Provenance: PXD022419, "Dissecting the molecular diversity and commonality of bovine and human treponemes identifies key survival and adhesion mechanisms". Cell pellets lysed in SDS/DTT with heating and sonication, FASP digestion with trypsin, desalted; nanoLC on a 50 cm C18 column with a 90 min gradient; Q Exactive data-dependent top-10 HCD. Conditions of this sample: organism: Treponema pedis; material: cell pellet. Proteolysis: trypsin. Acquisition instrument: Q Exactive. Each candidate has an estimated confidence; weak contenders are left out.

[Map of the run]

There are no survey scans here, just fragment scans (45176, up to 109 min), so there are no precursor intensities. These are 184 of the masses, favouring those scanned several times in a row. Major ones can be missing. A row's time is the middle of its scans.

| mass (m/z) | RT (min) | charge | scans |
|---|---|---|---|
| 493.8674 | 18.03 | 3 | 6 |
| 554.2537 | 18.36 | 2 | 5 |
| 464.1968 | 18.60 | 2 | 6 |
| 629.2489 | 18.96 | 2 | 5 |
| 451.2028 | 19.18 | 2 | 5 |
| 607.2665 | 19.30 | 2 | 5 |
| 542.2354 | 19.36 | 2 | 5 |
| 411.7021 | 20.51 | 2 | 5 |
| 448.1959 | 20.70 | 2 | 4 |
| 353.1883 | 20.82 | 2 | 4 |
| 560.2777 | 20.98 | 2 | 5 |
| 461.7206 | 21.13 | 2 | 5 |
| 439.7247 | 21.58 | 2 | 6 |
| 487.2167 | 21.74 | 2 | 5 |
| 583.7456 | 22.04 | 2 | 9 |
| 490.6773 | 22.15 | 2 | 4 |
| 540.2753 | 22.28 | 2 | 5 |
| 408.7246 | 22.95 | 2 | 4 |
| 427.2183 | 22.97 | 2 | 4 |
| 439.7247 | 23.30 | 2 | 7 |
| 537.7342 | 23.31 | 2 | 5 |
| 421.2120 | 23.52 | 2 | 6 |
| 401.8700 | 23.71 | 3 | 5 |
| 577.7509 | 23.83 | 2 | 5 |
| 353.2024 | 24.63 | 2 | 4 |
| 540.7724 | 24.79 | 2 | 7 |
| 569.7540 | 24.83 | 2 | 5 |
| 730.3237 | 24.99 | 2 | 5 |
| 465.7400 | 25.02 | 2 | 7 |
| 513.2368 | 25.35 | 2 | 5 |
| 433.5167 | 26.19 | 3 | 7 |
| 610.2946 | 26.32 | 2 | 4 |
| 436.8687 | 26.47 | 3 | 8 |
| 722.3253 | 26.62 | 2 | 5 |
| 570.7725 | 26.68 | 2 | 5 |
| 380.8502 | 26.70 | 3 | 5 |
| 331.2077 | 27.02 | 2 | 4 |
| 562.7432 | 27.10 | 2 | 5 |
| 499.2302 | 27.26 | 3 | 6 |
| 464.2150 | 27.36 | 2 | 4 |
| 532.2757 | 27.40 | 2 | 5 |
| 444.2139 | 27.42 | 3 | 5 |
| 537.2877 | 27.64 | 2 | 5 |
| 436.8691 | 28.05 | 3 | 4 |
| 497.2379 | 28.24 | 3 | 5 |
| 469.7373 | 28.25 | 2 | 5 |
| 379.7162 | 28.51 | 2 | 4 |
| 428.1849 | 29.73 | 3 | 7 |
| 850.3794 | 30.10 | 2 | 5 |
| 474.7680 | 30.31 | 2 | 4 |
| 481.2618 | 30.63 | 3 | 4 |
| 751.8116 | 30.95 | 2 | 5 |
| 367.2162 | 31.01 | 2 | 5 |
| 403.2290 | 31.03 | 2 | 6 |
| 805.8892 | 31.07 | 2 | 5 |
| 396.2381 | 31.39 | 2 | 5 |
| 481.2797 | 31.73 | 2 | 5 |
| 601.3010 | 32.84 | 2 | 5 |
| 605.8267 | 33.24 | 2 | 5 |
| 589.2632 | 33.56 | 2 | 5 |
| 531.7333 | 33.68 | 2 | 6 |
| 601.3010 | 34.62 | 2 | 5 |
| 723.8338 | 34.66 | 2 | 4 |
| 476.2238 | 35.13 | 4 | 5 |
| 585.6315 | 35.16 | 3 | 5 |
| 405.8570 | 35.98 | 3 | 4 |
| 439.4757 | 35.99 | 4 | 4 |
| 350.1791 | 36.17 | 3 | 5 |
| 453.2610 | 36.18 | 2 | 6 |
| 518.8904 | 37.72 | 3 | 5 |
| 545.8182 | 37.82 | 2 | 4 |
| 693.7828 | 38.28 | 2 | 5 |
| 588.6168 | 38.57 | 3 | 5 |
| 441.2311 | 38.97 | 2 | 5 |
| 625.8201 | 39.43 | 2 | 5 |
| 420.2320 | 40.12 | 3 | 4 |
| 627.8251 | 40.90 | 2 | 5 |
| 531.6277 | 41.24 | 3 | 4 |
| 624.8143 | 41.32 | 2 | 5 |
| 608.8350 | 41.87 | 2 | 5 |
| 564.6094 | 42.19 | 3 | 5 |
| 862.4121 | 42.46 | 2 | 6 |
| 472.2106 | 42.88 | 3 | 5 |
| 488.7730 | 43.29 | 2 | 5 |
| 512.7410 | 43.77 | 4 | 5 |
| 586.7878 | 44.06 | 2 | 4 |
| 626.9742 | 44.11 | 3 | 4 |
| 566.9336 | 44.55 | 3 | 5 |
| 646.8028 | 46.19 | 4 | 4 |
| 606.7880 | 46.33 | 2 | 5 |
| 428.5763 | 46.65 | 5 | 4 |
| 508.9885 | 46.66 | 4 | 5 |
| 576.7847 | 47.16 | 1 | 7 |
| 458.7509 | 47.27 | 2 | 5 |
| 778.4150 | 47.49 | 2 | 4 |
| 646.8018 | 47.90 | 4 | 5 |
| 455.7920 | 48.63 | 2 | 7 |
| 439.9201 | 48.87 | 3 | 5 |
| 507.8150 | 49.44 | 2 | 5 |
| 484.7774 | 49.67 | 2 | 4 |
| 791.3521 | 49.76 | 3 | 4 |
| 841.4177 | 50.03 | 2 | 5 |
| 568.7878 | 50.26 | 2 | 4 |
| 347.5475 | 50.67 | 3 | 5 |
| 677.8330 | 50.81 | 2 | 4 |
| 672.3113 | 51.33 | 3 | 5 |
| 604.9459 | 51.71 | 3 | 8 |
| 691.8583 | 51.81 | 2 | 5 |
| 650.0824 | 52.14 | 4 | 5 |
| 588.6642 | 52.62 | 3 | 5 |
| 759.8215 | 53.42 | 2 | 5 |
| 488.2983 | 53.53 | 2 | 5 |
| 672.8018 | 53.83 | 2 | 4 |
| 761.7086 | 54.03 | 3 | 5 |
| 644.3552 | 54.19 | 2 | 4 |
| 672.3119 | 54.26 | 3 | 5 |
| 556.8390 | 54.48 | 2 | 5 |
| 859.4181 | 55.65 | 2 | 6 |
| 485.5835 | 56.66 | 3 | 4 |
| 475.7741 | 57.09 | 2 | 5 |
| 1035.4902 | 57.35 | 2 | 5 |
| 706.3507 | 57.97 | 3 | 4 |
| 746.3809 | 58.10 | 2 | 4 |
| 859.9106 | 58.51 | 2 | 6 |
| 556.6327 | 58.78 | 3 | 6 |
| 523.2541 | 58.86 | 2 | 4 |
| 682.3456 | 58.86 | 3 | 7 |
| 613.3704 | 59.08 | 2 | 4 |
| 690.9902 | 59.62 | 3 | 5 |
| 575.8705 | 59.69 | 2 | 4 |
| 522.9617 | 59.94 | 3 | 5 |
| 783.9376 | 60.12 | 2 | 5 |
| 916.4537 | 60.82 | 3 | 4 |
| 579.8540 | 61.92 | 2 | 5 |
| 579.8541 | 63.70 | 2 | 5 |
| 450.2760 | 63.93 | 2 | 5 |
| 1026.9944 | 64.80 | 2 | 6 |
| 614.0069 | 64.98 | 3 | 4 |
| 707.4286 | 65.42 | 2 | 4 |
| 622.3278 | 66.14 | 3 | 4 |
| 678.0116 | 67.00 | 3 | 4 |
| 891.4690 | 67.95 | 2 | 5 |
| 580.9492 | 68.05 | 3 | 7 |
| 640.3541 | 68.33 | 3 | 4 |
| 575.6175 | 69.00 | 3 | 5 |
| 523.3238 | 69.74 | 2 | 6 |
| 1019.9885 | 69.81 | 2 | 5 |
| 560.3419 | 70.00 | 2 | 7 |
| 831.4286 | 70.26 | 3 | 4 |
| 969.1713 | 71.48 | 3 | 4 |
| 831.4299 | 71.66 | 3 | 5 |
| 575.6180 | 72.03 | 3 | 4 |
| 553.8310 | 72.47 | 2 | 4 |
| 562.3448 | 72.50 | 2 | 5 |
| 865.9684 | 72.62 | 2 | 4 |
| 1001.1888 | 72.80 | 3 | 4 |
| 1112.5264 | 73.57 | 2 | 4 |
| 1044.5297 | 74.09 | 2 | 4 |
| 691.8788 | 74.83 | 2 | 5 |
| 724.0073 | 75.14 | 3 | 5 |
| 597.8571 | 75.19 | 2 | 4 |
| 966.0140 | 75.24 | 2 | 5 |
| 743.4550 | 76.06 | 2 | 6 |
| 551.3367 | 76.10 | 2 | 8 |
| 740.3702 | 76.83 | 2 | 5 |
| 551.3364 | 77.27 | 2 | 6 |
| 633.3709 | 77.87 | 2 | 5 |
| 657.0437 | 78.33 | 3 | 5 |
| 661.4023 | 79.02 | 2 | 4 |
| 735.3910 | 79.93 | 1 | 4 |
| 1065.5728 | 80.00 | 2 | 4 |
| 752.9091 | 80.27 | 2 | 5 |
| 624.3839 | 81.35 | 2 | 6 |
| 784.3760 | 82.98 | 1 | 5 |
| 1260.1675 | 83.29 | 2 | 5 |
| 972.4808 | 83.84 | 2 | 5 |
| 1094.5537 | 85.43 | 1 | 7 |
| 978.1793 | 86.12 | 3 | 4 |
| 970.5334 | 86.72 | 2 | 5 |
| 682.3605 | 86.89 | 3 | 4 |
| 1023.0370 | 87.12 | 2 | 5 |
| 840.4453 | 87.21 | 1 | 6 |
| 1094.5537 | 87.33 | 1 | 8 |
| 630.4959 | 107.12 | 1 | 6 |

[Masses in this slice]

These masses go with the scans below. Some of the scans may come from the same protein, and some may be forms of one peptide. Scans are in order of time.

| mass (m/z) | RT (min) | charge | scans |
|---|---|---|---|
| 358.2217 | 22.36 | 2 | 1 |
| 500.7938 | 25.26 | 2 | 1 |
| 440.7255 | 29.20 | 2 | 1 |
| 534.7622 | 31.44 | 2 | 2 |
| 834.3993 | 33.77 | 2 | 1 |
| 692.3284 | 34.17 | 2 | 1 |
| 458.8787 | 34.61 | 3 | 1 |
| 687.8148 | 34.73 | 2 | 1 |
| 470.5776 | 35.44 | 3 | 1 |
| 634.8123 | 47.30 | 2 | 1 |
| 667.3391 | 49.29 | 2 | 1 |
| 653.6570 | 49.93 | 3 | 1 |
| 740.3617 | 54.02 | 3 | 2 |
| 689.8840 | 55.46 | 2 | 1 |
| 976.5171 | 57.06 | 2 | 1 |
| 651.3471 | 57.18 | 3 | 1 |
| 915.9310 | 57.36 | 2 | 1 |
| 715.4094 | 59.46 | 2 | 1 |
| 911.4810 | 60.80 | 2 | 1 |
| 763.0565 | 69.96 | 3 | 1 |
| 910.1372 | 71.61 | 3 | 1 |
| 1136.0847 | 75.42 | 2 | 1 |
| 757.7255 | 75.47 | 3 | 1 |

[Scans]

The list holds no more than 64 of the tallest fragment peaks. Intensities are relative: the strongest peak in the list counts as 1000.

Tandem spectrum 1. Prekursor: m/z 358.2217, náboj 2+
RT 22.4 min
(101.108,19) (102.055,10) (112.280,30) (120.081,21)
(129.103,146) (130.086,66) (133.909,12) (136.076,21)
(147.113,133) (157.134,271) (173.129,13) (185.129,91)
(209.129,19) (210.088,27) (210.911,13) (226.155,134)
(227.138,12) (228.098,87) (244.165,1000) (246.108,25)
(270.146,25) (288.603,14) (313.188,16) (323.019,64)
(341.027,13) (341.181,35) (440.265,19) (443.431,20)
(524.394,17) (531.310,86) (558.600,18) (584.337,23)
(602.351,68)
Fragment annotation: 147.113 (y1) | 244.165 (y2) | 531.310 (y5) | 602.351 (y6) | 185.129 (b2) | 129.103 (y1-H2O) | 130.086 (y1-NH3) | 226.155 (y2-H2O) | 227.138 (y2-NH3) | 584.337 (y6-H2O) | 341.181 (b4-H2O) | 157.134 (a2) | 228.098 (internal-ASS-H2O) | 246.108 (internal-ASS) | 101.108 (imm(K))
Peptide candidates: {"LASSIPK": "70%"}
From: Outer membrane efflux protein (TPE_0412, S5ZY33, Treponema pedis), if the peptide is right

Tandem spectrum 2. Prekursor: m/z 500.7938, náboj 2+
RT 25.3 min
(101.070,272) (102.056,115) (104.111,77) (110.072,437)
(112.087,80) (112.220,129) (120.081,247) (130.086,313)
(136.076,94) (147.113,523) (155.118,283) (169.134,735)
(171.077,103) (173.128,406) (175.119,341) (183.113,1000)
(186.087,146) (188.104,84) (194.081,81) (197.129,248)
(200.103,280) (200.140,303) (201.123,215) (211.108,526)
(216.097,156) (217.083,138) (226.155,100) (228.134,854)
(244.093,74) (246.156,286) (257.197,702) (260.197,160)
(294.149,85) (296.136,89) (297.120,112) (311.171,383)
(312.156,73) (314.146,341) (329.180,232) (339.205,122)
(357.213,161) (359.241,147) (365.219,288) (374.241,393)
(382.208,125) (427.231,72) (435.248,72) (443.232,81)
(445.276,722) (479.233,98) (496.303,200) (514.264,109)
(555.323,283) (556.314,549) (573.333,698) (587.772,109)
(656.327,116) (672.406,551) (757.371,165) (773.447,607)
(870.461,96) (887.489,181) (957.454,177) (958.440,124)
Fragment annotation: 147.113 (y1) | 260.197 (y2) | 374.241 (y3) | 445.276 (y4) | 573.333 (y5) | 672.406 (y6) | 773.447 (y7) | 887.489 (y8) | 228.134 (b2) | 329.180 (b3) | 556.314 (b5) | 130.086 (y1-NH3) | 357.213 (y3-NH3) | 870.461 (y8-NH3) | 435.248 (y8-H2O++) | 211.108 (b2-NH3) | 311.171 (b3-H2O) | 312.156 (b3-NH3) | 200.140 (a2) | 173.128 (internal-TV-CO) | 183.113 (internal-TV-H2O) | 186.087 (internal-AN) | 188.104 (internal-NT-CO) | 200.103 (internal-QA) | 201.123 (internal-TV) | 216.097 (internal-NT) | 314.146 (internal-QAN) | 427.231 (internal-QANI) | 101.070 (imm(Q))
Peptide candidates: {"LNTVQANIK": "99%"}
From: Outer membrane efflux protein (TPE_0412, S5ZY33, Treponema pedis)

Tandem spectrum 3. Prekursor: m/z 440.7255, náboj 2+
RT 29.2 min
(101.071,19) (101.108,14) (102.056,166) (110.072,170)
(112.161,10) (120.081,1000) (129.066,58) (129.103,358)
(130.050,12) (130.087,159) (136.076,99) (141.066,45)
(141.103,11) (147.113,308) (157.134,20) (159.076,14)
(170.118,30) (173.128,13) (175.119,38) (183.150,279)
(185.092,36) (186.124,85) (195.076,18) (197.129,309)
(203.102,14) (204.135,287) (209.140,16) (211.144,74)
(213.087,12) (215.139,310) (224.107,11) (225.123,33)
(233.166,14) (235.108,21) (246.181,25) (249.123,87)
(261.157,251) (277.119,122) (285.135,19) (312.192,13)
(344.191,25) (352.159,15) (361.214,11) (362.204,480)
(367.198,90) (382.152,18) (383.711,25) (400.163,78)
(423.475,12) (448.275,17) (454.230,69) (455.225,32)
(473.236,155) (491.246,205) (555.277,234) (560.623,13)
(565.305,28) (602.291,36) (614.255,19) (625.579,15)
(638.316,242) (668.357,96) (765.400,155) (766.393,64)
Fragment annotation: 147.113 (y1) | 204.135 (y2) | 261.157 (y3) | 362.204 (y4) | 491.246 (y5) | 638.316 (y6) | 129.103 (y1-H2O) | 130.087 (y1-NH3) | 186.124 (y2-H2O) | 344.191 (y4-H2O) | 473.236 (y5-H2O) | 367.198 (y7-H2O++) | 225.123 (b2-H2O) | 102.056 (a1) | 215.139 (a2) | 141.066 (internal-TG-H2O) | 159.076 (internal-TG) | 249.123 (internal-FE-CO) | 277.119 (internal-FE) | 101.108 (imm(K)) | 120.081 (imm(F))
Peptide candidates: {"ELFETGGK": "99%"}
From: Outer membrane efflux protein (TPE_0412, S5ZY33, Treponema pedis)

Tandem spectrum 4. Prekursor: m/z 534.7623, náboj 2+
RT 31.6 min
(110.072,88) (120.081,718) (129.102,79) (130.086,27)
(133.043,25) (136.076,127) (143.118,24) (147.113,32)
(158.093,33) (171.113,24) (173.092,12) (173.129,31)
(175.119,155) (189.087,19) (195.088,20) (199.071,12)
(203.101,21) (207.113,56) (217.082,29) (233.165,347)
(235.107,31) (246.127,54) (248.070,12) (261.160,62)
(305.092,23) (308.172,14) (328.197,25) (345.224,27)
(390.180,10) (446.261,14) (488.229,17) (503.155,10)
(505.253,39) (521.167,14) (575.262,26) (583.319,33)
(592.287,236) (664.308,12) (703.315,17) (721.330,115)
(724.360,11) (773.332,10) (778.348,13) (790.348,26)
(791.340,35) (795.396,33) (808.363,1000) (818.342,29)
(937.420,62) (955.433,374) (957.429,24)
Fragment annotation: 175.119 (y1) | 345.224 (y3) | 505.253 (y4) | 592.287 (y5) | 721.330 (y6) | 808.363 (y7) | 955.433 (y8) | 261.160 (b2) | 158.093 (y1-NH3) | 328.197 (y3-NH3) | 488.229 (y4-NH3) | 575.262 (y5-NH3) | 703.315 (y6-H2O) | 790.348 (y7-H2O) | 791.340 (y7-NH3) | 937.420 (y8-H2O) | 233.165 (a2) | 143.118 (internal-GI-CO) | 171.113 (internal-GI) | 189.087 (internal-SE-CO) | 199.071 (internal-SE-H2O) | 207.113 (internal-FS-CO) | 217.082 (internal-SE) | 235.107 (internal-FS) | 248.070 (internal-SC(+57.02)) | 305.092 (internal-SC(+57.02)G) | 120.081 (imm(F)) | 133.043 (imm(C(cam)))
Peptide candidates: {"IFSESC(+57.02)GIR": "99%"}
From: Outer membrane efflux protein (TPE_0412, S5ZY33, Treponema pedis)

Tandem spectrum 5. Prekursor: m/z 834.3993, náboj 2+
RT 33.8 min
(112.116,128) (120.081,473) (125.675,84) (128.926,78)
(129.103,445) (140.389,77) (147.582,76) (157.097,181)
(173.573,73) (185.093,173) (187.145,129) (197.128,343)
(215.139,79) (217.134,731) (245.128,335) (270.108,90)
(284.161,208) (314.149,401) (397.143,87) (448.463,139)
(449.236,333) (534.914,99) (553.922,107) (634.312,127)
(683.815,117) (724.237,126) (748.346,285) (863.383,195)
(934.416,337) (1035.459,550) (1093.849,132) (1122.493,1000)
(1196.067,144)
Fragment annotation: 449.236 (y4) | 634.312 (y6) | 748.346 (y7) | 863.383 (y8) | 934.416 (y9) | 1035.459 (y10) | 1122.493 (y11) | 683.815 (y13++) | 215.139 (b2) | 129.103 (y1-H2O) | 197.128 (b2-H2O) | 284.161 (b3-H2O) | 187.145 (a2) | 157.097 (internal-SP-CO) | 185.093 (internal-SP) | 217.134 (internal-PF-CO) | 245.128 (internal-PF) | 120.081 (imm(F))
Peptide candidates: {"LTSPFSTADNGQTSNK": "99%"}
From: Outer membrane efflux protein (TPE_0412, S5ZY33, Treponema pedis)

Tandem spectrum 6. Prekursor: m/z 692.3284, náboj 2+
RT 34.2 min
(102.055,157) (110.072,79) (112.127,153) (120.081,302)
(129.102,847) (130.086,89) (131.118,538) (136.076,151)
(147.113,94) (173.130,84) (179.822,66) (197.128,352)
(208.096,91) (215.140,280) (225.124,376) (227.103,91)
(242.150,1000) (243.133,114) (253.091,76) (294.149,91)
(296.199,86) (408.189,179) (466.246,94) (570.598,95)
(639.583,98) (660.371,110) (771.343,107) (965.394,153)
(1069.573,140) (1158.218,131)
Fragment annotation: 147.113 (y1) | 294.149 (y2) | 408.189 (y3) | 771.343 (y6) | 242.150 (b2) | 129.102 (y1-H2O) | 130.086 (y1-NH3) | 225.124 (b2-NH3) | 102.055 (imm(E)) | 136.076 (imm(Y))
Peptide candidates: {"LQIEEAYENM(+15.99)K": "90%"}
From: Outer membrane efflux protein (TPE_0412, S5ZY33, Treponema pedis)

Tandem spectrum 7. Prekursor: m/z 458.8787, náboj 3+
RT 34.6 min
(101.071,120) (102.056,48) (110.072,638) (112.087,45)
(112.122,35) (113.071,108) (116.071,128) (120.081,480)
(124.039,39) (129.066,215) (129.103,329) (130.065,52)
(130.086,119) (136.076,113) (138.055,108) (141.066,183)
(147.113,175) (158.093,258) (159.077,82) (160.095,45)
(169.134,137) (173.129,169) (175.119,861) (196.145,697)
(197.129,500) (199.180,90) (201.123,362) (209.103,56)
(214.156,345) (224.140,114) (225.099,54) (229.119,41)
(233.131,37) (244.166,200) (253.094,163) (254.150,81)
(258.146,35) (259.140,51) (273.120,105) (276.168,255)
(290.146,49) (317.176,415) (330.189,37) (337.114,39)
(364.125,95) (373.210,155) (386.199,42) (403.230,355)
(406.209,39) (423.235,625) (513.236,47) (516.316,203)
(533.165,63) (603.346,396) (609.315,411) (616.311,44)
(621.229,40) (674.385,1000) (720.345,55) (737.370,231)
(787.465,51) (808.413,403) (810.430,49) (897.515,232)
Fragment annotation: 175.119 (y1) | 276.168 (y2) | 423.235 (y3) | 609.315 (y4) | 737.370 (y5) | 808.413 (y6) | 259.140 (y2-NH3) | 406.209 (y3-NH3) | 720.345 (y5-NH3) | 621.229 (b6-NH3) | 158.093 (a2) | 101.071 (imm(Q)) | 102.056 (imm(E)) | 110.072 (imm(H)) | 112.087 (imm(R-NH3)) | 120.081 (imm(F))
Peptide candidates: {"NAEDHAQWFTR": "99%"}
From: Outer membrane efflux protein (TPE_0412, S5ZY33, Treponema pedis)
Likely interfering peptide: QIASIIDR, charge 2, m/z 458.27; its peaks: 290.146 (y2) | 403.230 (y3) | 516.316 (y4) | 603.346 (y5) | 674.385 (y6) | 787.465 (y7)

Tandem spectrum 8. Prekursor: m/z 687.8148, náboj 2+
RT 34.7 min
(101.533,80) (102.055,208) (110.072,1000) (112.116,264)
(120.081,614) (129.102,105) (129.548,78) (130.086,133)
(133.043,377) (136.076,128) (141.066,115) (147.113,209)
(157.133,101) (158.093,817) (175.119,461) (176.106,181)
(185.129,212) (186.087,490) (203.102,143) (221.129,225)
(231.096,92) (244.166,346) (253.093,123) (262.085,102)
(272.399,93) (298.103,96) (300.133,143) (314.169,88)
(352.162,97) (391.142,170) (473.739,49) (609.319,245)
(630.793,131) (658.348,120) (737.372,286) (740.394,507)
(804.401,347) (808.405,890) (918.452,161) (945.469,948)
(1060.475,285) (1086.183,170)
The same neutral mass as scan 7, at another charge and at about the same time. Recurring here: scan 7's y1, y4, y5 and y6.
Fragment annotation: 175.119 (y1) | 609.319 (y4) | 737.372 (y5) | 808.405 (y6) | 945.469 (y7) | 630.793 (y10++) | 186.087 (b2) | 298.103 (b3-NH3) | 158.093 (a2) | 253.093 (internal-DH) | 102.055 (imm(E)) | 110.072 (imm(H)) | 120.081 (imm(F))
Peptide candidates: {"NAEDHAQWFTR": "99%"}
From: Outer membrane efflux protein (TPE_0412, S5ZY33, Treponema pedis)

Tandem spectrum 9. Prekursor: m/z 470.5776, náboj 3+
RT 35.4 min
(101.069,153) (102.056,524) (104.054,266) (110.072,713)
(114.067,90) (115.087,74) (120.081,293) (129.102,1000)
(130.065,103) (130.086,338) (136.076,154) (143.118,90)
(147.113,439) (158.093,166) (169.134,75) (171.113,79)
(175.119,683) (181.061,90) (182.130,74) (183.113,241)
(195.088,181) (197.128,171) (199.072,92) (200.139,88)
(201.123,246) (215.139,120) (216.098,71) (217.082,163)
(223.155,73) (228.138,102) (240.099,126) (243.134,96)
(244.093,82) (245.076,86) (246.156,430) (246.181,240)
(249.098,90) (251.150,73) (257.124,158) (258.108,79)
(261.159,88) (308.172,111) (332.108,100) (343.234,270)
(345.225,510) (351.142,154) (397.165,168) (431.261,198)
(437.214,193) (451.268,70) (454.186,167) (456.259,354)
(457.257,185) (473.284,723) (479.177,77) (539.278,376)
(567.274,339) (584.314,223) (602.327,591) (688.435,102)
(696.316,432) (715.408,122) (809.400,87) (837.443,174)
Fragment annotation: 147.113 (y1) | 246.181 (y2) | 837.443 (y7) | 129.102 (y1-H2O) | 130.086 (y1-NH3) | 201.123 (a2) | 102.056 (imm(E)) | 120.081 (imm(F))
Peptide candidates: {"LDESKTDDFLVK": "90%"}
From: Outer membrane efflux protein (TPE_0412, S5ZY33, Treponema pedis)
Likely interfering peptide: MQHGLELEQVAR, charge 3, m/z 470.91; its peaks: 175.119 (y1) | 246.156 (y2) | 345.225 (y3) | 397.165 (b3) | 454.186 (b4) | 473.284 (y4) | 567.274 (b5) | 602.327 (y5) | 696.316 (b6) | 715.408 (y6) | 809.400 (b7)

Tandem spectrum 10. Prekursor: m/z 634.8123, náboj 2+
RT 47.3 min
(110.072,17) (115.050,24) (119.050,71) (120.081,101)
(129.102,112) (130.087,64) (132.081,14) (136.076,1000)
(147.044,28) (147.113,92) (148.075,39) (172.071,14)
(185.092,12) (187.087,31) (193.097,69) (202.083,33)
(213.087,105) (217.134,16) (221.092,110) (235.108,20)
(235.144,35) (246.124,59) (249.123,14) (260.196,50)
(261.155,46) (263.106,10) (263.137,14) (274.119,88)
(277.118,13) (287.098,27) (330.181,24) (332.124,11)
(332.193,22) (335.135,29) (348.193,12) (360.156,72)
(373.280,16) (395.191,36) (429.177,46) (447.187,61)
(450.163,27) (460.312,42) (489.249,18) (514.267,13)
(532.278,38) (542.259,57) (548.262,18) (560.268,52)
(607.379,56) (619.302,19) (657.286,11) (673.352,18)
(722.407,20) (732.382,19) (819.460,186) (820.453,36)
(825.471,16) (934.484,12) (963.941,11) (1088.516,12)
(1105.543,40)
Fragment annotation: 147.113 (y1) | 260.196 (y2) | 373.280 (y3) | 460.312 (y4) | 607.379 (y5) | 722.407 (y6) | 819.460 (y7) | 934.484 (y8) | 1105.543 (y10) | 221.092 (b2) | 335.135 (b3) | 450.163 (b4) | 129.102 (y1-H2O) | 130.087 (y1-NH3) | 1088.516 (y10-NH3) | 193.097 (a2) | 172.071 (internal-GN) | 185.092 (internal-DP-CO) | 213.087 (internal-DP) | 235.108 (internal-FS) | 287.098 (internal-GND) | 330.181 (internal-FSL-H2O) | 348.193 (internal-FSL) | 360.156 (internal-PDF) | 447.187 (internal-PDFS) | 560.268 (internal-PDFSL) | 673.352 (internal-PDFSLI) | 120.081 (imm(F)) | 136.076 (imm(Y))
Peptide candidates: {"YGNDPDFSLIK": "99%"}
From: Outer membrane efflux protein (TPE_0412, S5ZY33, Treponema pedis)

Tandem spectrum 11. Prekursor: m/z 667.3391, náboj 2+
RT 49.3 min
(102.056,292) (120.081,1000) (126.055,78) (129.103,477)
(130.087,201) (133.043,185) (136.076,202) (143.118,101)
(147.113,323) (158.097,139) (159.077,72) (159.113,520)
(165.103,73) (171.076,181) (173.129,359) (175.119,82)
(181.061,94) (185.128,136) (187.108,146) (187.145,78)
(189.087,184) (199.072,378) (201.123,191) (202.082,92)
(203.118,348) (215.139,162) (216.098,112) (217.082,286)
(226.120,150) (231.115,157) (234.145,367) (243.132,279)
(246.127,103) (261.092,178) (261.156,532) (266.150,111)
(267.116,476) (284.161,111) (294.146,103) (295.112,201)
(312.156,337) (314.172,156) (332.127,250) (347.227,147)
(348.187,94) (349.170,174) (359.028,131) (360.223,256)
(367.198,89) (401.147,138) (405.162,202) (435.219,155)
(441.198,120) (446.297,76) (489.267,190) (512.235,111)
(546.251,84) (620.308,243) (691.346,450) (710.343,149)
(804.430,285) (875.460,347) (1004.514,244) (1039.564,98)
Fragment annotation: 147.113 (y1) | 234.145 (y2) | 347.227 (y3) | 446.297 (y4) | 1039.564 (y9) | 295.112 (b2) | 129.103 (y1-H2O) | 130.087 (y1-NH3) | 231.115 (b2-CH4SO) | 267.116 (a2) | 102.056 (imm(E)) | 120.081 (imm(F)) | 136.076 (imm(Y))
Peptide candidates: {"M(+15.99)FTEYSLVLSK": "99%"}
From: Outer membrane efflux protein (TPE_0412, S5ZY33, Treponema pedis)

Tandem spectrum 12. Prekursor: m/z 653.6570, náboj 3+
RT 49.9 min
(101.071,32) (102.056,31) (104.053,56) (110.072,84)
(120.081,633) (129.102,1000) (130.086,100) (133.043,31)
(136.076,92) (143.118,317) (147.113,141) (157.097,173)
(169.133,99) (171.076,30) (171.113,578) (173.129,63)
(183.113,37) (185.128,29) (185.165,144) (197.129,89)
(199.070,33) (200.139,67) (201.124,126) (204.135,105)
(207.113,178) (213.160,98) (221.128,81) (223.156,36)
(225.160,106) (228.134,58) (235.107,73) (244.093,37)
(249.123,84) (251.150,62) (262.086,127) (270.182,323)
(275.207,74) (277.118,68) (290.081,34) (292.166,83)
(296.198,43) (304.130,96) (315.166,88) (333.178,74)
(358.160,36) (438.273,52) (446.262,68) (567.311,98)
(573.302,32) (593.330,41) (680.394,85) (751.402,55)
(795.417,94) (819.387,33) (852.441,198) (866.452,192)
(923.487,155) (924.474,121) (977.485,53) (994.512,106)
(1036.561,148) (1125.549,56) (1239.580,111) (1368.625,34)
Fragment annotation: 147.113 (y1) | 275.207 (y2) | 438.273 (y3) | 567.311 (y4) | 680.394 (y5) | 795.417 (y6) | 866.452 (y7) | 994.512 (y8) | 1125.549 (y9) | 1239.580 (y10) | 1368.625 (y11) | 157.097 (b2) | 270.182 (b3) | 130.086 (y1-NH3) | 977.485 (y8-NH3) | 573.302 (b6-H2O) | 129.102 (a2) | 173.129 (internal-IS-CO) | 183.113 (internal-IS-H2O) | 185.165 (internal-VI-CO) | 201.124 (internal-IS) | 207.113 (internal-SF-CO) | 213.160 (internal-VI) | 235.107 (internal-SF) | 244.093 (internal-EN) | 249.123 (internal-FE-CO) | 277.118 (internal-FE) | 292.166 (internal-YK) | 358.160 (internal-DIE) | 101.071 (imm(Q)) | 102.056 (imm(E)) | 104.053 (imm(M)) | 120.081 (imm(F)) | 136.076 (imm(Y))
Peptide candidates: {"GVISSFENMQADIEYKK": "99%"}
From: Outer membrane efflux protein (TPE_0412, S5ZY33, Treponema pedis)
Likely interfering peptide: AVVLATGTFLEGK, charge 2, m/z 653.38; its peaks: 171.113 (b2) | 204.135 (y2) | 333.178 (y3) | 446.262 (y4) | 593.330 (y5) | 852.441 (y8) | 1036.561 (y10)

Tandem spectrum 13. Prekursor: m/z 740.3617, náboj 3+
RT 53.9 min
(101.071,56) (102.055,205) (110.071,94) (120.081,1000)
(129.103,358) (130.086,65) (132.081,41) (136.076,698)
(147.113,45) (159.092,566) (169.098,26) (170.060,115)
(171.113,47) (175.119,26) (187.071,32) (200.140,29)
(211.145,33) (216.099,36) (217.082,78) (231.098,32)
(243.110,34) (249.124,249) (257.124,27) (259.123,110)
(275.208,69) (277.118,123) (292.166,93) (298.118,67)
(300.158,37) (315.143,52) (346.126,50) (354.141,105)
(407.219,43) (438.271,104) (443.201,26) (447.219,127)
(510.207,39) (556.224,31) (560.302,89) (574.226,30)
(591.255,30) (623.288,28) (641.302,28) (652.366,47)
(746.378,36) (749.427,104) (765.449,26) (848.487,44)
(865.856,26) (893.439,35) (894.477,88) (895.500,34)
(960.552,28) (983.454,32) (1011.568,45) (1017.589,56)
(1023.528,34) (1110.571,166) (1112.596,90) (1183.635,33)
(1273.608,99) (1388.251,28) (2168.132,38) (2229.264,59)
Fragment annotation: 147.113 (y1) | 275.208 (y2) | 438.271 (y3) | 652.366 (y5) | 765.449 (y6) | 1023.528 (y8) | 1110.571 (y9) | 277.118 (b2) | 591.255 (b4) | 129.103 (y1-H2O) | 130.086 (y1-NH3) | 574.226 (b4-NH3) | 249.124 (a2) | 217.082 (internal-SE) | 243.110 (internal-QN) | 257.124 (internal-QQ) | 292.166 (internal-YK) | 315.143 (internal-WQ) | 346.126 (internal-SEE) | 443.201 (internal-WQQ) | 101.071 (imm(Q)) | 102.055 (imm(E)) | 120.081 (imm(F)) | 136.076 (imm(Y)) | 159.092 (imm(W))
Peptide candidates: {"FEWQQNLYSEELDVYKK": "99%"}
From: Outer membrane efflux protein (TPE_0412, S5ZY33, Treponema pedis)

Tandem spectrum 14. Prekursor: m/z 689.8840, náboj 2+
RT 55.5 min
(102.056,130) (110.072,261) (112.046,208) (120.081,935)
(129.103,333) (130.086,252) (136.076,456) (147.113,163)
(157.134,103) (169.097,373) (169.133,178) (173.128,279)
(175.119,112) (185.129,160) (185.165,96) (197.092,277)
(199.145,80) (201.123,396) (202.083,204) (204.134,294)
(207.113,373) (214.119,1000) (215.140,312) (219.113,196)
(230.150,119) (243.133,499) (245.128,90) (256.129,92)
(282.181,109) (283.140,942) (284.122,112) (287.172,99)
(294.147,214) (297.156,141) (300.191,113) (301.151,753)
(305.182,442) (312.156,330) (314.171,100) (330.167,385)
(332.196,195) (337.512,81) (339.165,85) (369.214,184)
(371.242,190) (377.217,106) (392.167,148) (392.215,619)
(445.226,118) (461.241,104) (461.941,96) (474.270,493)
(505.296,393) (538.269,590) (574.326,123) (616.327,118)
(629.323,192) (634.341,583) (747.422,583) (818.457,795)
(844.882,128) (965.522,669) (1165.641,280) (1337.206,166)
Fragment annotation: 147.113 (y1) | 204.134 (y2) | 305.182 (y3) | 392.215 (y4) | 505.296 (y5) | 634.341 (y6) | 747.422 (y7) | 818.457 (y8) | 965.522 (y9) | 1165.641 (y11) | 214.119 (b2) | 301.151 (b3) | 129.103 (y1-H2O) | 130.086 (y1-NH3) | 287.172 (y3-H2O) | 616.327 (y6-H2O) | 474.270 (y9-H2O++) | 574.326 (y11-H2O++) | 197.092 (b2-NH3) | 283.140 (b3-H2O) | 284.122 (b3-NH3) | 157.134 (internal-AI-CO) | 173.128 (internal-SL-CO) | 185.129 (internal-AI) | 201.123 (internal-SL) | 202.083 (internal-NS) | 215.140 (internal-IE-CO) | 219.113 (internal-FA) | 243.133 (internal-IE) | 312.156 (internal-ELS-H2O) | 314.171 (internal-AIE) | 330.167 (internal-ELS) | 332.196 (internal-LFA) | 461.241 (internal-FAIE) | 102.056 (imm(E)) | 120.081 (imm(F))
Peptide candidates: {"VNSLFAIELSTGK": "99%"}
From: Outer membrane efflux protein (TPE_0412, S5ZY33, Treponema pedis)

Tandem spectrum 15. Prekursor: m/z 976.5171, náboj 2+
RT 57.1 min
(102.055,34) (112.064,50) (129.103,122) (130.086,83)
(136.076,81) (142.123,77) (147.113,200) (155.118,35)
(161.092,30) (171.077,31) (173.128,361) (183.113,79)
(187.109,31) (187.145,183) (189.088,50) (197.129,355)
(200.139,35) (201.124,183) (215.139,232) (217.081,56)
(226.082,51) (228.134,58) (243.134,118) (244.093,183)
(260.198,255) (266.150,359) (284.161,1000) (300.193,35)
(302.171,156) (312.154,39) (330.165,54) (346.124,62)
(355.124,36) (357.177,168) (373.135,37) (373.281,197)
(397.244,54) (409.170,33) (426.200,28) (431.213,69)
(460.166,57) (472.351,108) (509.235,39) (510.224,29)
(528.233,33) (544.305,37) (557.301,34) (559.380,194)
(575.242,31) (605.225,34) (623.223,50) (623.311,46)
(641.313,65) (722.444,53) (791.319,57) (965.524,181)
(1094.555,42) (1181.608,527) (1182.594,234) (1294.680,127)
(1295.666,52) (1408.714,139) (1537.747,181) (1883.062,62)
Fragment annotation: 147.113 (y1) | 260.198 (y2) | 373.281 (y3) | 472.351 (y4) | 559.380 (y5) | 722.444 (y6) | 965.524 (y8) | 1094.555 (y9) | 1181.608 (y10) | 1294.680 (y11) | 1408.714 (y12) | 1537.747 (y13) | 215.139 (b2) | 302.171 (b3) | 544.305 (b5) | 129.103 (y1-H2O) | 130.086 (y1-NH3) | 197.129 (b2-H2O) | 284.161 (b3-H2O) | 397.244 (b4-H2O) | 641.313 (b6-NH3) | 187.145 (a2) | 161.092 (internal-TS-CO) | 171.077 (internal-TS-H2O) | 173.128 (internal-SI-CO) | 183.113 (internal-SI-H2O) | 187.109 (internal-SV) | 189.088 (internal-TS) | 200.139 (internal-NL-CO) | 201.124 (internal-SI) | 217.081 (internal-SE) | 226.082 (internal-EN-H2O) | 228.134 (internal-NL) | 243.134 (internal-IE) | 244.093 (internal-EN) | 300.193 (internal-SVI) | 312.154 (internal-SIE-H2O) | 330.165 (internal-SIE) | 346.124 (internal-SEE) | 355.124 (internal-EEN-H2O) | 357.177 (internal-IEN) | 373.135 (internal-EEN) | 431.213 (internal-TSIE) | 460.166 (internal-SEEN) | 102.055 (imm(E)) | 136.076 (imm(Y))
Peptide candidates: {"ITSIENLSEENYSVILK": "99%"}
From: Outer membrane efflux protein (TPE_0412, S5ZY33, Treponema pedis)

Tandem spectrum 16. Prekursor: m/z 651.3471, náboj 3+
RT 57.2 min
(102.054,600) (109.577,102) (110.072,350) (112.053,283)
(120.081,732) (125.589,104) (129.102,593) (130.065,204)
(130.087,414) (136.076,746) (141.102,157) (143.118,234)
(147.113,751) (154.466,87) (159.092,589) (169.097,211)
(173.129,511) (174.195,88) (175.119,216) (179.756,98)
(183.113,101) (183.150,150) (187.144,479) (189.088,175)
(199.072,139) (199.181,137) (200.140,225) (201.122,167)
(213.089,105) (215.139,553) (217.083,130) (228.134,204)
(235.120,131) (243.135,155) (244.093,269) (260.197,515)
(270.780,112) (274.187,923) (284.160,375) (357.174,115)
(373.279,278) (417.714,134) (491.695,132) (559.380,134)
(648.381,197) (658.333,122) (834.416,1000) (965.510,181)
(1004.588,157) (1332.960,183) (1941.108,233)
The same neutral mass as scan 15, in a different charge state and at about the same time. Shared peaks include scan 15's b2, y1, y2, y3 and y5.
Fragment annotation: 147.113 (y1) | 260.197 (y2) | 373.279 (y3) | 187.144 (y3++) | 559.380 (y5) | 215.139 (b2) | 658.333 (b6) | 129.102 (y1-H2O) | 130.087 (y1-NH3) | 284.160 (b3-H2O) | 357.174 (internal-IEN) | 102.054 (imm(E)) | 136.076 (imm(Y))
Peptide candidates: {"ITSIENLSEENYSVILK": "90%"}
From: Outer membrane efflux protein (TPE_0412, S5ZY33, Treponema pedis)

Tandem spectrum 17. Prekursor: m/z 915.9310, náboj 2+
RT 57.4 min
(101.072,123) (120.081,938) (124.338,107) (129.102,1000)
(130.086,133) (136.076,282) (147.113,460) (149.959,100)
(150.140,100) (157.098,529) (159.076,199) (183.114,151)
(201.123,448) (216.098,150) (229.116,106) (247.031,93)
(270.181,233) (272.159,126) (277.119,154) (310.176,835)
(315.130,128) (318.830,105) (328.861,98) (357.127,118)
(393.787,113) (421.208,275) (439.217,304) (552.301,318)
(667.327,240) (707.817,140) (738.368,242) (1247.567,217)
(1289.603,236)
Relative to scan 12, the neutral mass is about 128.10 Da lighter. Recurring here: that scan's b2, b3 and y1. Shifted by that mass: that scan's y3 to 310.176 (y2 here), y4 to 439.217 (y3 here), y5 to 552.301 (y4 here), y6 to 667.327 (y5 here).
Fragment annotation: 147.113 (y1) | 310.176 (y2) | 439.217 (y3) | 552.301 (y4) | 667.327 (y5) | 738.368 (y6) | 157.098 (b2) | 270.181 (b3) | 130.086 (y1-NH3) | 421.208 (y3-H2O) | 129.102 (a2) | 183.114 (internal-IS-H2O) | 201.123 (internal-IS) | 277.119 (internal-FE) | 315.130 (internal-QAD) | 101.072 (imm(Q)) | 120.081 (imm(F)) | 136.076 (imm(Y))
Peptide candidates: {"GVISSFENMQADIEYK": "99%"}
From: Outer membrane efflux protein (TPE_0412, S5ZY33, Treponema pedis)

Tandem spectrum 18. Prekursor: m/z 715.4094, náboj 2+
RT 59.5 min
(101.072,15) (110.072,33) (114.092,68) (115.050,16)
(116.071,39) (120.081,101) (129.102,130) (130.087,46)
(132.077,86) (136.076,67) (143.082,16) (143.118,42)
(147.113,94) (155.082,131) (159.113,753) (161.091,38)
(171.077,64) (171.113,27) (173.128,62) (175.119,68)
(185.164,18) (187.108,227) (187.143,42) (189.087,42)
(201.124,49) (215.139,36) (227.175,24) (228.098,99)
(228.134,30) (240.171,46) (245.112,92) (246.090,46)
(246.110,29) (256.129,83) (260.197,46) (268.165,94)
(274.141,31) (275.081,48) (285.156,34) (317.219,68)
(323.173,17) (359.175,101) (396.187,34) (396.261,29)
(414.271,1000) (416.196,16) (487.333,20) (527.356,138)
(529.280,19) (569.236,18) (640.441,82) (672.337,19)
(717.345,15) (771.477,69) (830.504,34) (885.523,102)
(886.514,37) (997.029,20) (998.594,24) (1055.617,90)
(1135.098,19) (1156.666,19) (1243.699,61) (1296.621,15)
Fragment annotation: 147.113 (y1) | 260.197 (y2) | 317.219 (y3) | 414.271 (y4) | 527.356 (y5) | 640.441 (y6) | 771.477 (y7) | 885.523 (y8) | 1055.617 (y10) | 1156.666 (y11) | 1243.699 (y12) | 187.108 (b2) | 274.141 (b3) | 129.102 (y1-H2O) | 130.087 (y1-NH3) | 396.261 (y4-H2O) | 256.129 (b3-H2O) | 159.113 (a2) | 143.118 (internal-GL-CO) | 155.082 (internal-PG) | 161.091 (internal-ST-CO) | 171.077 (internal-ST-H2O) | 171.113 (internal-GL) | 189.087 (internal-ST) | 227.175 (internal-LL) | 228.098 (internal-STG-H2O) | 228.134 (internal-LN) | 246.090 (internal-NM) | 246.110 (internal-STG) | 268.165 (internal-LPG) | 285.156 (internal-GLN) | 359.175 (internal-LNM) | 416.196 (internal-GLNM)
Peptide candidates: {"SVSTGLNMLLPGIK": "99%"}
From: Outer membrane efflux protein (TPE_0412, S5ZY33, Treponema pedis)

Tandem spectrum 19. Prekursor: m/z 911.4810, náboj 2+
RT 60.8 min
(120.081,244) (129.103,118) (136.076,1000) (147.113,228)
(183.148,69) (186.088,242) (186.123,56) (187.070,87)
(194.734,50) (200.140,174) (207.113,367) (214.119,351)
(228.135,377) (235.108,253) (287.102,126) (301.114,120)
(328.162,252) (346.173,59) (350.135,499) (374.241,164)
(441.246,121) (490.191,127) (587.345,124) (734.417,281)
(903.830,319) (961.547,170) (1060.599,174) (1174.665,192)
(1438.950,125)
Fragment annotation: 147.113 (y1) | 374.241 (y3) | 587.345 (y5) | 734.417 (y6) | 961.547 (y8) | 1060.599 (y9) | 1174.665 (y10) | 235.108 (b2) | 350.135 (b3) | 129.103 (y1-H2O) | 207.113 (a2) | 186.088 (internal-AN) | 186.123 (internal-NV-CO) | 187.070 (internal-AD) | 200.140 (internal-NI-CO) | 214.119 (internal-NV) | 228.135 (internal-NI) | 301.114 (internal-DAN) | 328.162 (internal-NVN) | 441.246 (internal-NINV) | 120.081 (imm(F)) | 136.076 (imm(Y))
Peptide candidates: {"YADANINVNIFNVNIK": "99%"}
From: Outer membrane efflux protein (TPE_0412, S5ZY33, Treponema pedis)

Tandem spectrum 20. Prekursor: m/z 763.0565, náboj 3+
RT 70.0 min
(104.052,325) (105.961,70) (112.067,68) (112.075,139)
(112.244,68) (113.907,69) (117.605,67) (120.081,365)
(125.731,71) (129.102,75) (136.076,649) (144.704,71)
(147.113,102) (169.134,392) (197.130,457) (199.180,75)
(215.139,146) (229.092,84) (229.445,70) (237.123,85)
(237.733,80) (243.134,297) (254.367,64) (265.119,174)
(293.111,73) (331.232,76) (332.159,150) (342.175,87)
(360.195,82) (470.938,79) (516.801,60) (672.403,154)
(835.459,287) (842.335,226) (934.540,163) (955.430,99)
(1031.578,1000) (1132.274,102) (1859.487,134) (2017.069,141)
Fragment annotation: 147.113 (y1) | 331.232 (y3) | 672.403 (y6) | 835.459 (y7) | 934.540 (y8) | 1031.578 (y9) | 842.335 (b7) | 955.430 (b8) | 129.102 (y1-H2O) | 169.134 (internal-PV-CO) | 197.130 (internal-PV) | 229.092 (internal-NN) | 332.159 (internal-PYA) | 342.175 (internal-NNL) | 104.052 (imm(M)) | 120.081 (imm(F)) | 136.076 (imm(Y))
Peptide candidates: {"FSM(+15.99)EPYALLGMPVYNNLALK": "90%"}
From: Outer membrane efflux protein (TPE_0412, S5ZY33, Treponema pedis)

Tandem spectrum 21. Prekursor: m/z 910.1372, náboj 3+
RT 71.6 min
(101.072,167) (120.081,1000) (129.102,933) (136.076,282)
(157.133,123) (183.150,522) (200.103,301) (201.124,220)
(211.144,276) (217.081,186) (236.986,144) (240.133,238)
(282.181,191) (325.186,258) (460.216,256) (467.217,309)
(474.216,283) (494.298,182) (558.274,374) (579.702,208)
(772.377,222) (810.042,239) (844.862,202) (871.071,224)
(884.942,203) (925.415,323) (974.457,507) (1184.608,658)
Fragment annotation: 494.298 (y4) | 772.377 (y6) | 974.457 (y8) | 1184.608 (y10) | 217.081 (b2) | 474.216 (b4) | 467.217 (b8++) | 129.102 (y1-H2O) | 558.274 (b10-H2O++) | 183.150 (internal-PI-CO) | 201.124 (internal-LS) | 211.144 (internal-PI) | 282.181 (internal-PIA) | 325.186 (internal-INP) | 460.216 (internal-PSFQ) | 101.072 (imm(Q)) | 120.081 (imm(F)) | 136.076 (imm(Y))
Peptide candidates: {"SEKEPSFQLSLAINPIAMYDYALK": "90%"}
From: Outer membrane efflux protein (TPE_0412, S5ZY33, Treponema pedis)

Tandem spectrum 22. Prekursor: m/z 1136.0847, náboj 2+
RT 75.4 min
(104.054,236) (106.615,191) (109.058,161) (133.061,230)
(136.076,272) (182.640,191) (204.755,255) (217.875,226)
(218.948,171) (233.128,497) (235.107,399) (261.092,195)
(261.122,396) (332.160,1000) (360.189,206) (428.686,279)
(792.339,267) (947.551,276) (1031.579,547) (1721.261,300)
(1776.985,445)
Fragment annotation: 1031.579 (y9) | 1776.985 (y16) | 235.107 (b2) | 332.160 (internal-PYA) | 360.189 (internal-PVY) | 104.054 (imm(M)) | 136.076 (imm(Y))
Peptide candidates: {"FSMEPYALLGMPVYNNLALK": "60%"}
From: Outer membrane efflux protein (TPE_0412, S5ZY33, Treponema pedis), if the peptide is right

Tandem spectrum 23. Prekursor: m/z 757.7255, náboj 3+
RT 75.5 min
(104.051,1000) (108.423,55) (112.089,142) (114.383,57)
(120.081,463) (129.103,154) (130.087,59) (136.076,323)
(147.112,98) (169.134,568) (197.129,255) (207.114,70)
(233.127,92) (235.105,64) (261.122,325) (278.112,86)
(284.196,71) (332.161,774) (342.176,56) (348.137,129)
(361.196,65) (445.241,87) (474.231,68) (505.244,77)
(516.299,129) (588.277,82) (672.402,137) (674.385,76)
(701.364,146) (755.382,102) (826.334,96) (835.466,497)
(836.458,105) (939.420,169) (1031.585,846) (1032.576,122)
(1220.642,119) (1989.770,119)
Compared with scan 20, this peptide measures about 15.99 Da lighter. Recurring here: that scan's y1, y6, y7 and y9. Shifted by that mass: scan 20's b7 to 826.334, b8 to 939.420.
Fragment annotation: 147.112 (y1) | 672.402 (y6) | 835.466 (y7) | 1031.585 (y9) | 516.299 (y9++) | 235.105 (b2) | 826.334 (b7) | 939.420 (b8) | 129.103 (y1-H2O) | 130.087 (y1-NH3) | 348.137 (b3-H2O) | 207.114 (a2) | 169.134 (internal-PV-CO) | 197.129 (internal-PV) | 233.127 (internal-PY-CO) | 261.122 (internal-PY) | 278.112 (internal-YN) | 284.196 (internal-LLG) | 332.161 (internal-PYA) | 342.176 (internal-NNL) | 445.241 (internal-PYAL) | 474.231 (internal-PVYN) | 588.277 (internal-PVYNN) | 701.364 (internal-PVYNNL) | 104.051 (imm(M)) | 120.081 (imm(F)) | 136.076 (imm(Y))
Peptide candidates: {"FSMEPYALLGMPVYNNLALK": "90%"}
From: Outer membrane efflux protein (TPE_0412, S5ZY33, Treponema pedis)

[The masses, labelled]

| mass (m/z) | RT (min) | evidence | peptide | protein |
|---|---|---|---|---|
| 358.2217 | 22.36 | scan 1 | LASSIPK (uncertain) | Outer membrane efflux protein (S5ZY33), if the peptide is right |
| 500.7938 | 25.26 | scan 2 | LNTVQANIK | Outer membrane efflux protein (S5ZY33) |
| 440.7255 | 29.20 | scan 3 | ELFETGGK | Outer membrane efflux protein (S5ZY33) |
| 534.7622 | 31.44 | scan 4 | IFSESC(+57.02)GIR | Outer membrane efflux protein (S5ZY33) |
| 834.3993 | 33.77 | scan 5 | LTSPFSTADNGQTSNK | Outer membrane efflux protein (S5ZY33) |
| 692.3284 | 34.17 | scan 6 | LQIEEAYENM(+15.99)K | Outer membrane efflux protein (S5ZY33) |
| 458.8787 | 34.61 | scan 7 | NAEDHAQWFTR | Outer membrane efflux protein (S5ZY33) |
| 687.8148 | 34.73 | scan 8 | NAEDHAQWFTR | Outer membrane efflux protein (S5ZY33) |
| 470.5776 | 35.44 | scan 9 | LDESKTDDFLVK | Outer membrane efflux protein (S5ZY33) |
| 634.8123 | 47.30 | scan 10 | YGNDPDFSLIK | Outer membrane efflux protein (S5ZY33) |
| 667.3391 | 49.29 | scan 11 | M(+15.99)FTEYSLVLSK | Outer membrane efflux protein (S5ZY33) |
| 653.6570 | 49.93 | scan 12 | GVISSFENMQADIEYKK | Outer membrane efflux protein (S5ZY33) |
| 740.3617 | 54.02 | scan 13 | FEWQQNLYSEELDVYKK | Outer membrane efflux protein (S5ZY33) |
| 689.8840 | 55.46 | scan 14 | VNSLFAIELSTGK | Outer membrane efflux protein (S5ZY33) |
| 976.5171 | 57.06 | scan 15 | ITSIENLSEENYSVILK | Outer membrane efflux protein (S5ZY33) |
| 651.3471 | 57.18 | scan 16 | ITSIENLSEENYSVILK | Outer membrane efflux protein (S5ZY33) |
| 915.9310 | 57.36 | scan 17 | GVISSFENMQADIEYK | Outer membrane efflux protein (S5ZY33) |
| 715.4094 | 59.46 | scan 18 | SVSTGLNMLLPGIK | Outer membrane efflux protein (S5ZY33) |
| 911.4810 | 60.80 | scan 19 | YADANINVNIFNVNIK | Outer membrane efflux protein (S5ZY33) |
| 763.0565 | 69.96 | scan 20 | FSM(+15.99)EPYALLGMPVYNNLALK | Outer membrane efflux protein (S5ZY33) |
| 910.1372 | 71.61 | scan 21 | SEKEPSFQLSLAINPIAMYDYALK | Outer membrane efflux protein (S5ZY33) |
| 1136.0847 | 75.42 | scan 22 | FSMEPYALLGMPVYNNLALK (uncertain) | Outer membrane efflux protein (S5ZY33), if the peptide is right |
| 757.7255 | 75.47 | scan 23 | FSMEPYALLGMPVYNNLALK | Outer membrane efflux protein (S5ZY33) |

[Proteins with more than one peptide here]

- Scans 2, 3, 4, 5, 6, 7, 8, 9, 10, 11, 12, 13, 14, 15, 16, 17, 18, 19, 20, 21 and 23: 18 peptides of Outer membrane efflux protein (TPE_0412, S5ZY33, Treponema pedis). These scans cover residues 35-45, 60-72, 86-121, 141-151, 175-185, 187-195, 238-258, 268-284, 327-340, 357-380, 416-460 and 465-488 of its 488 residues. Scans 1 and 22 may belong here too.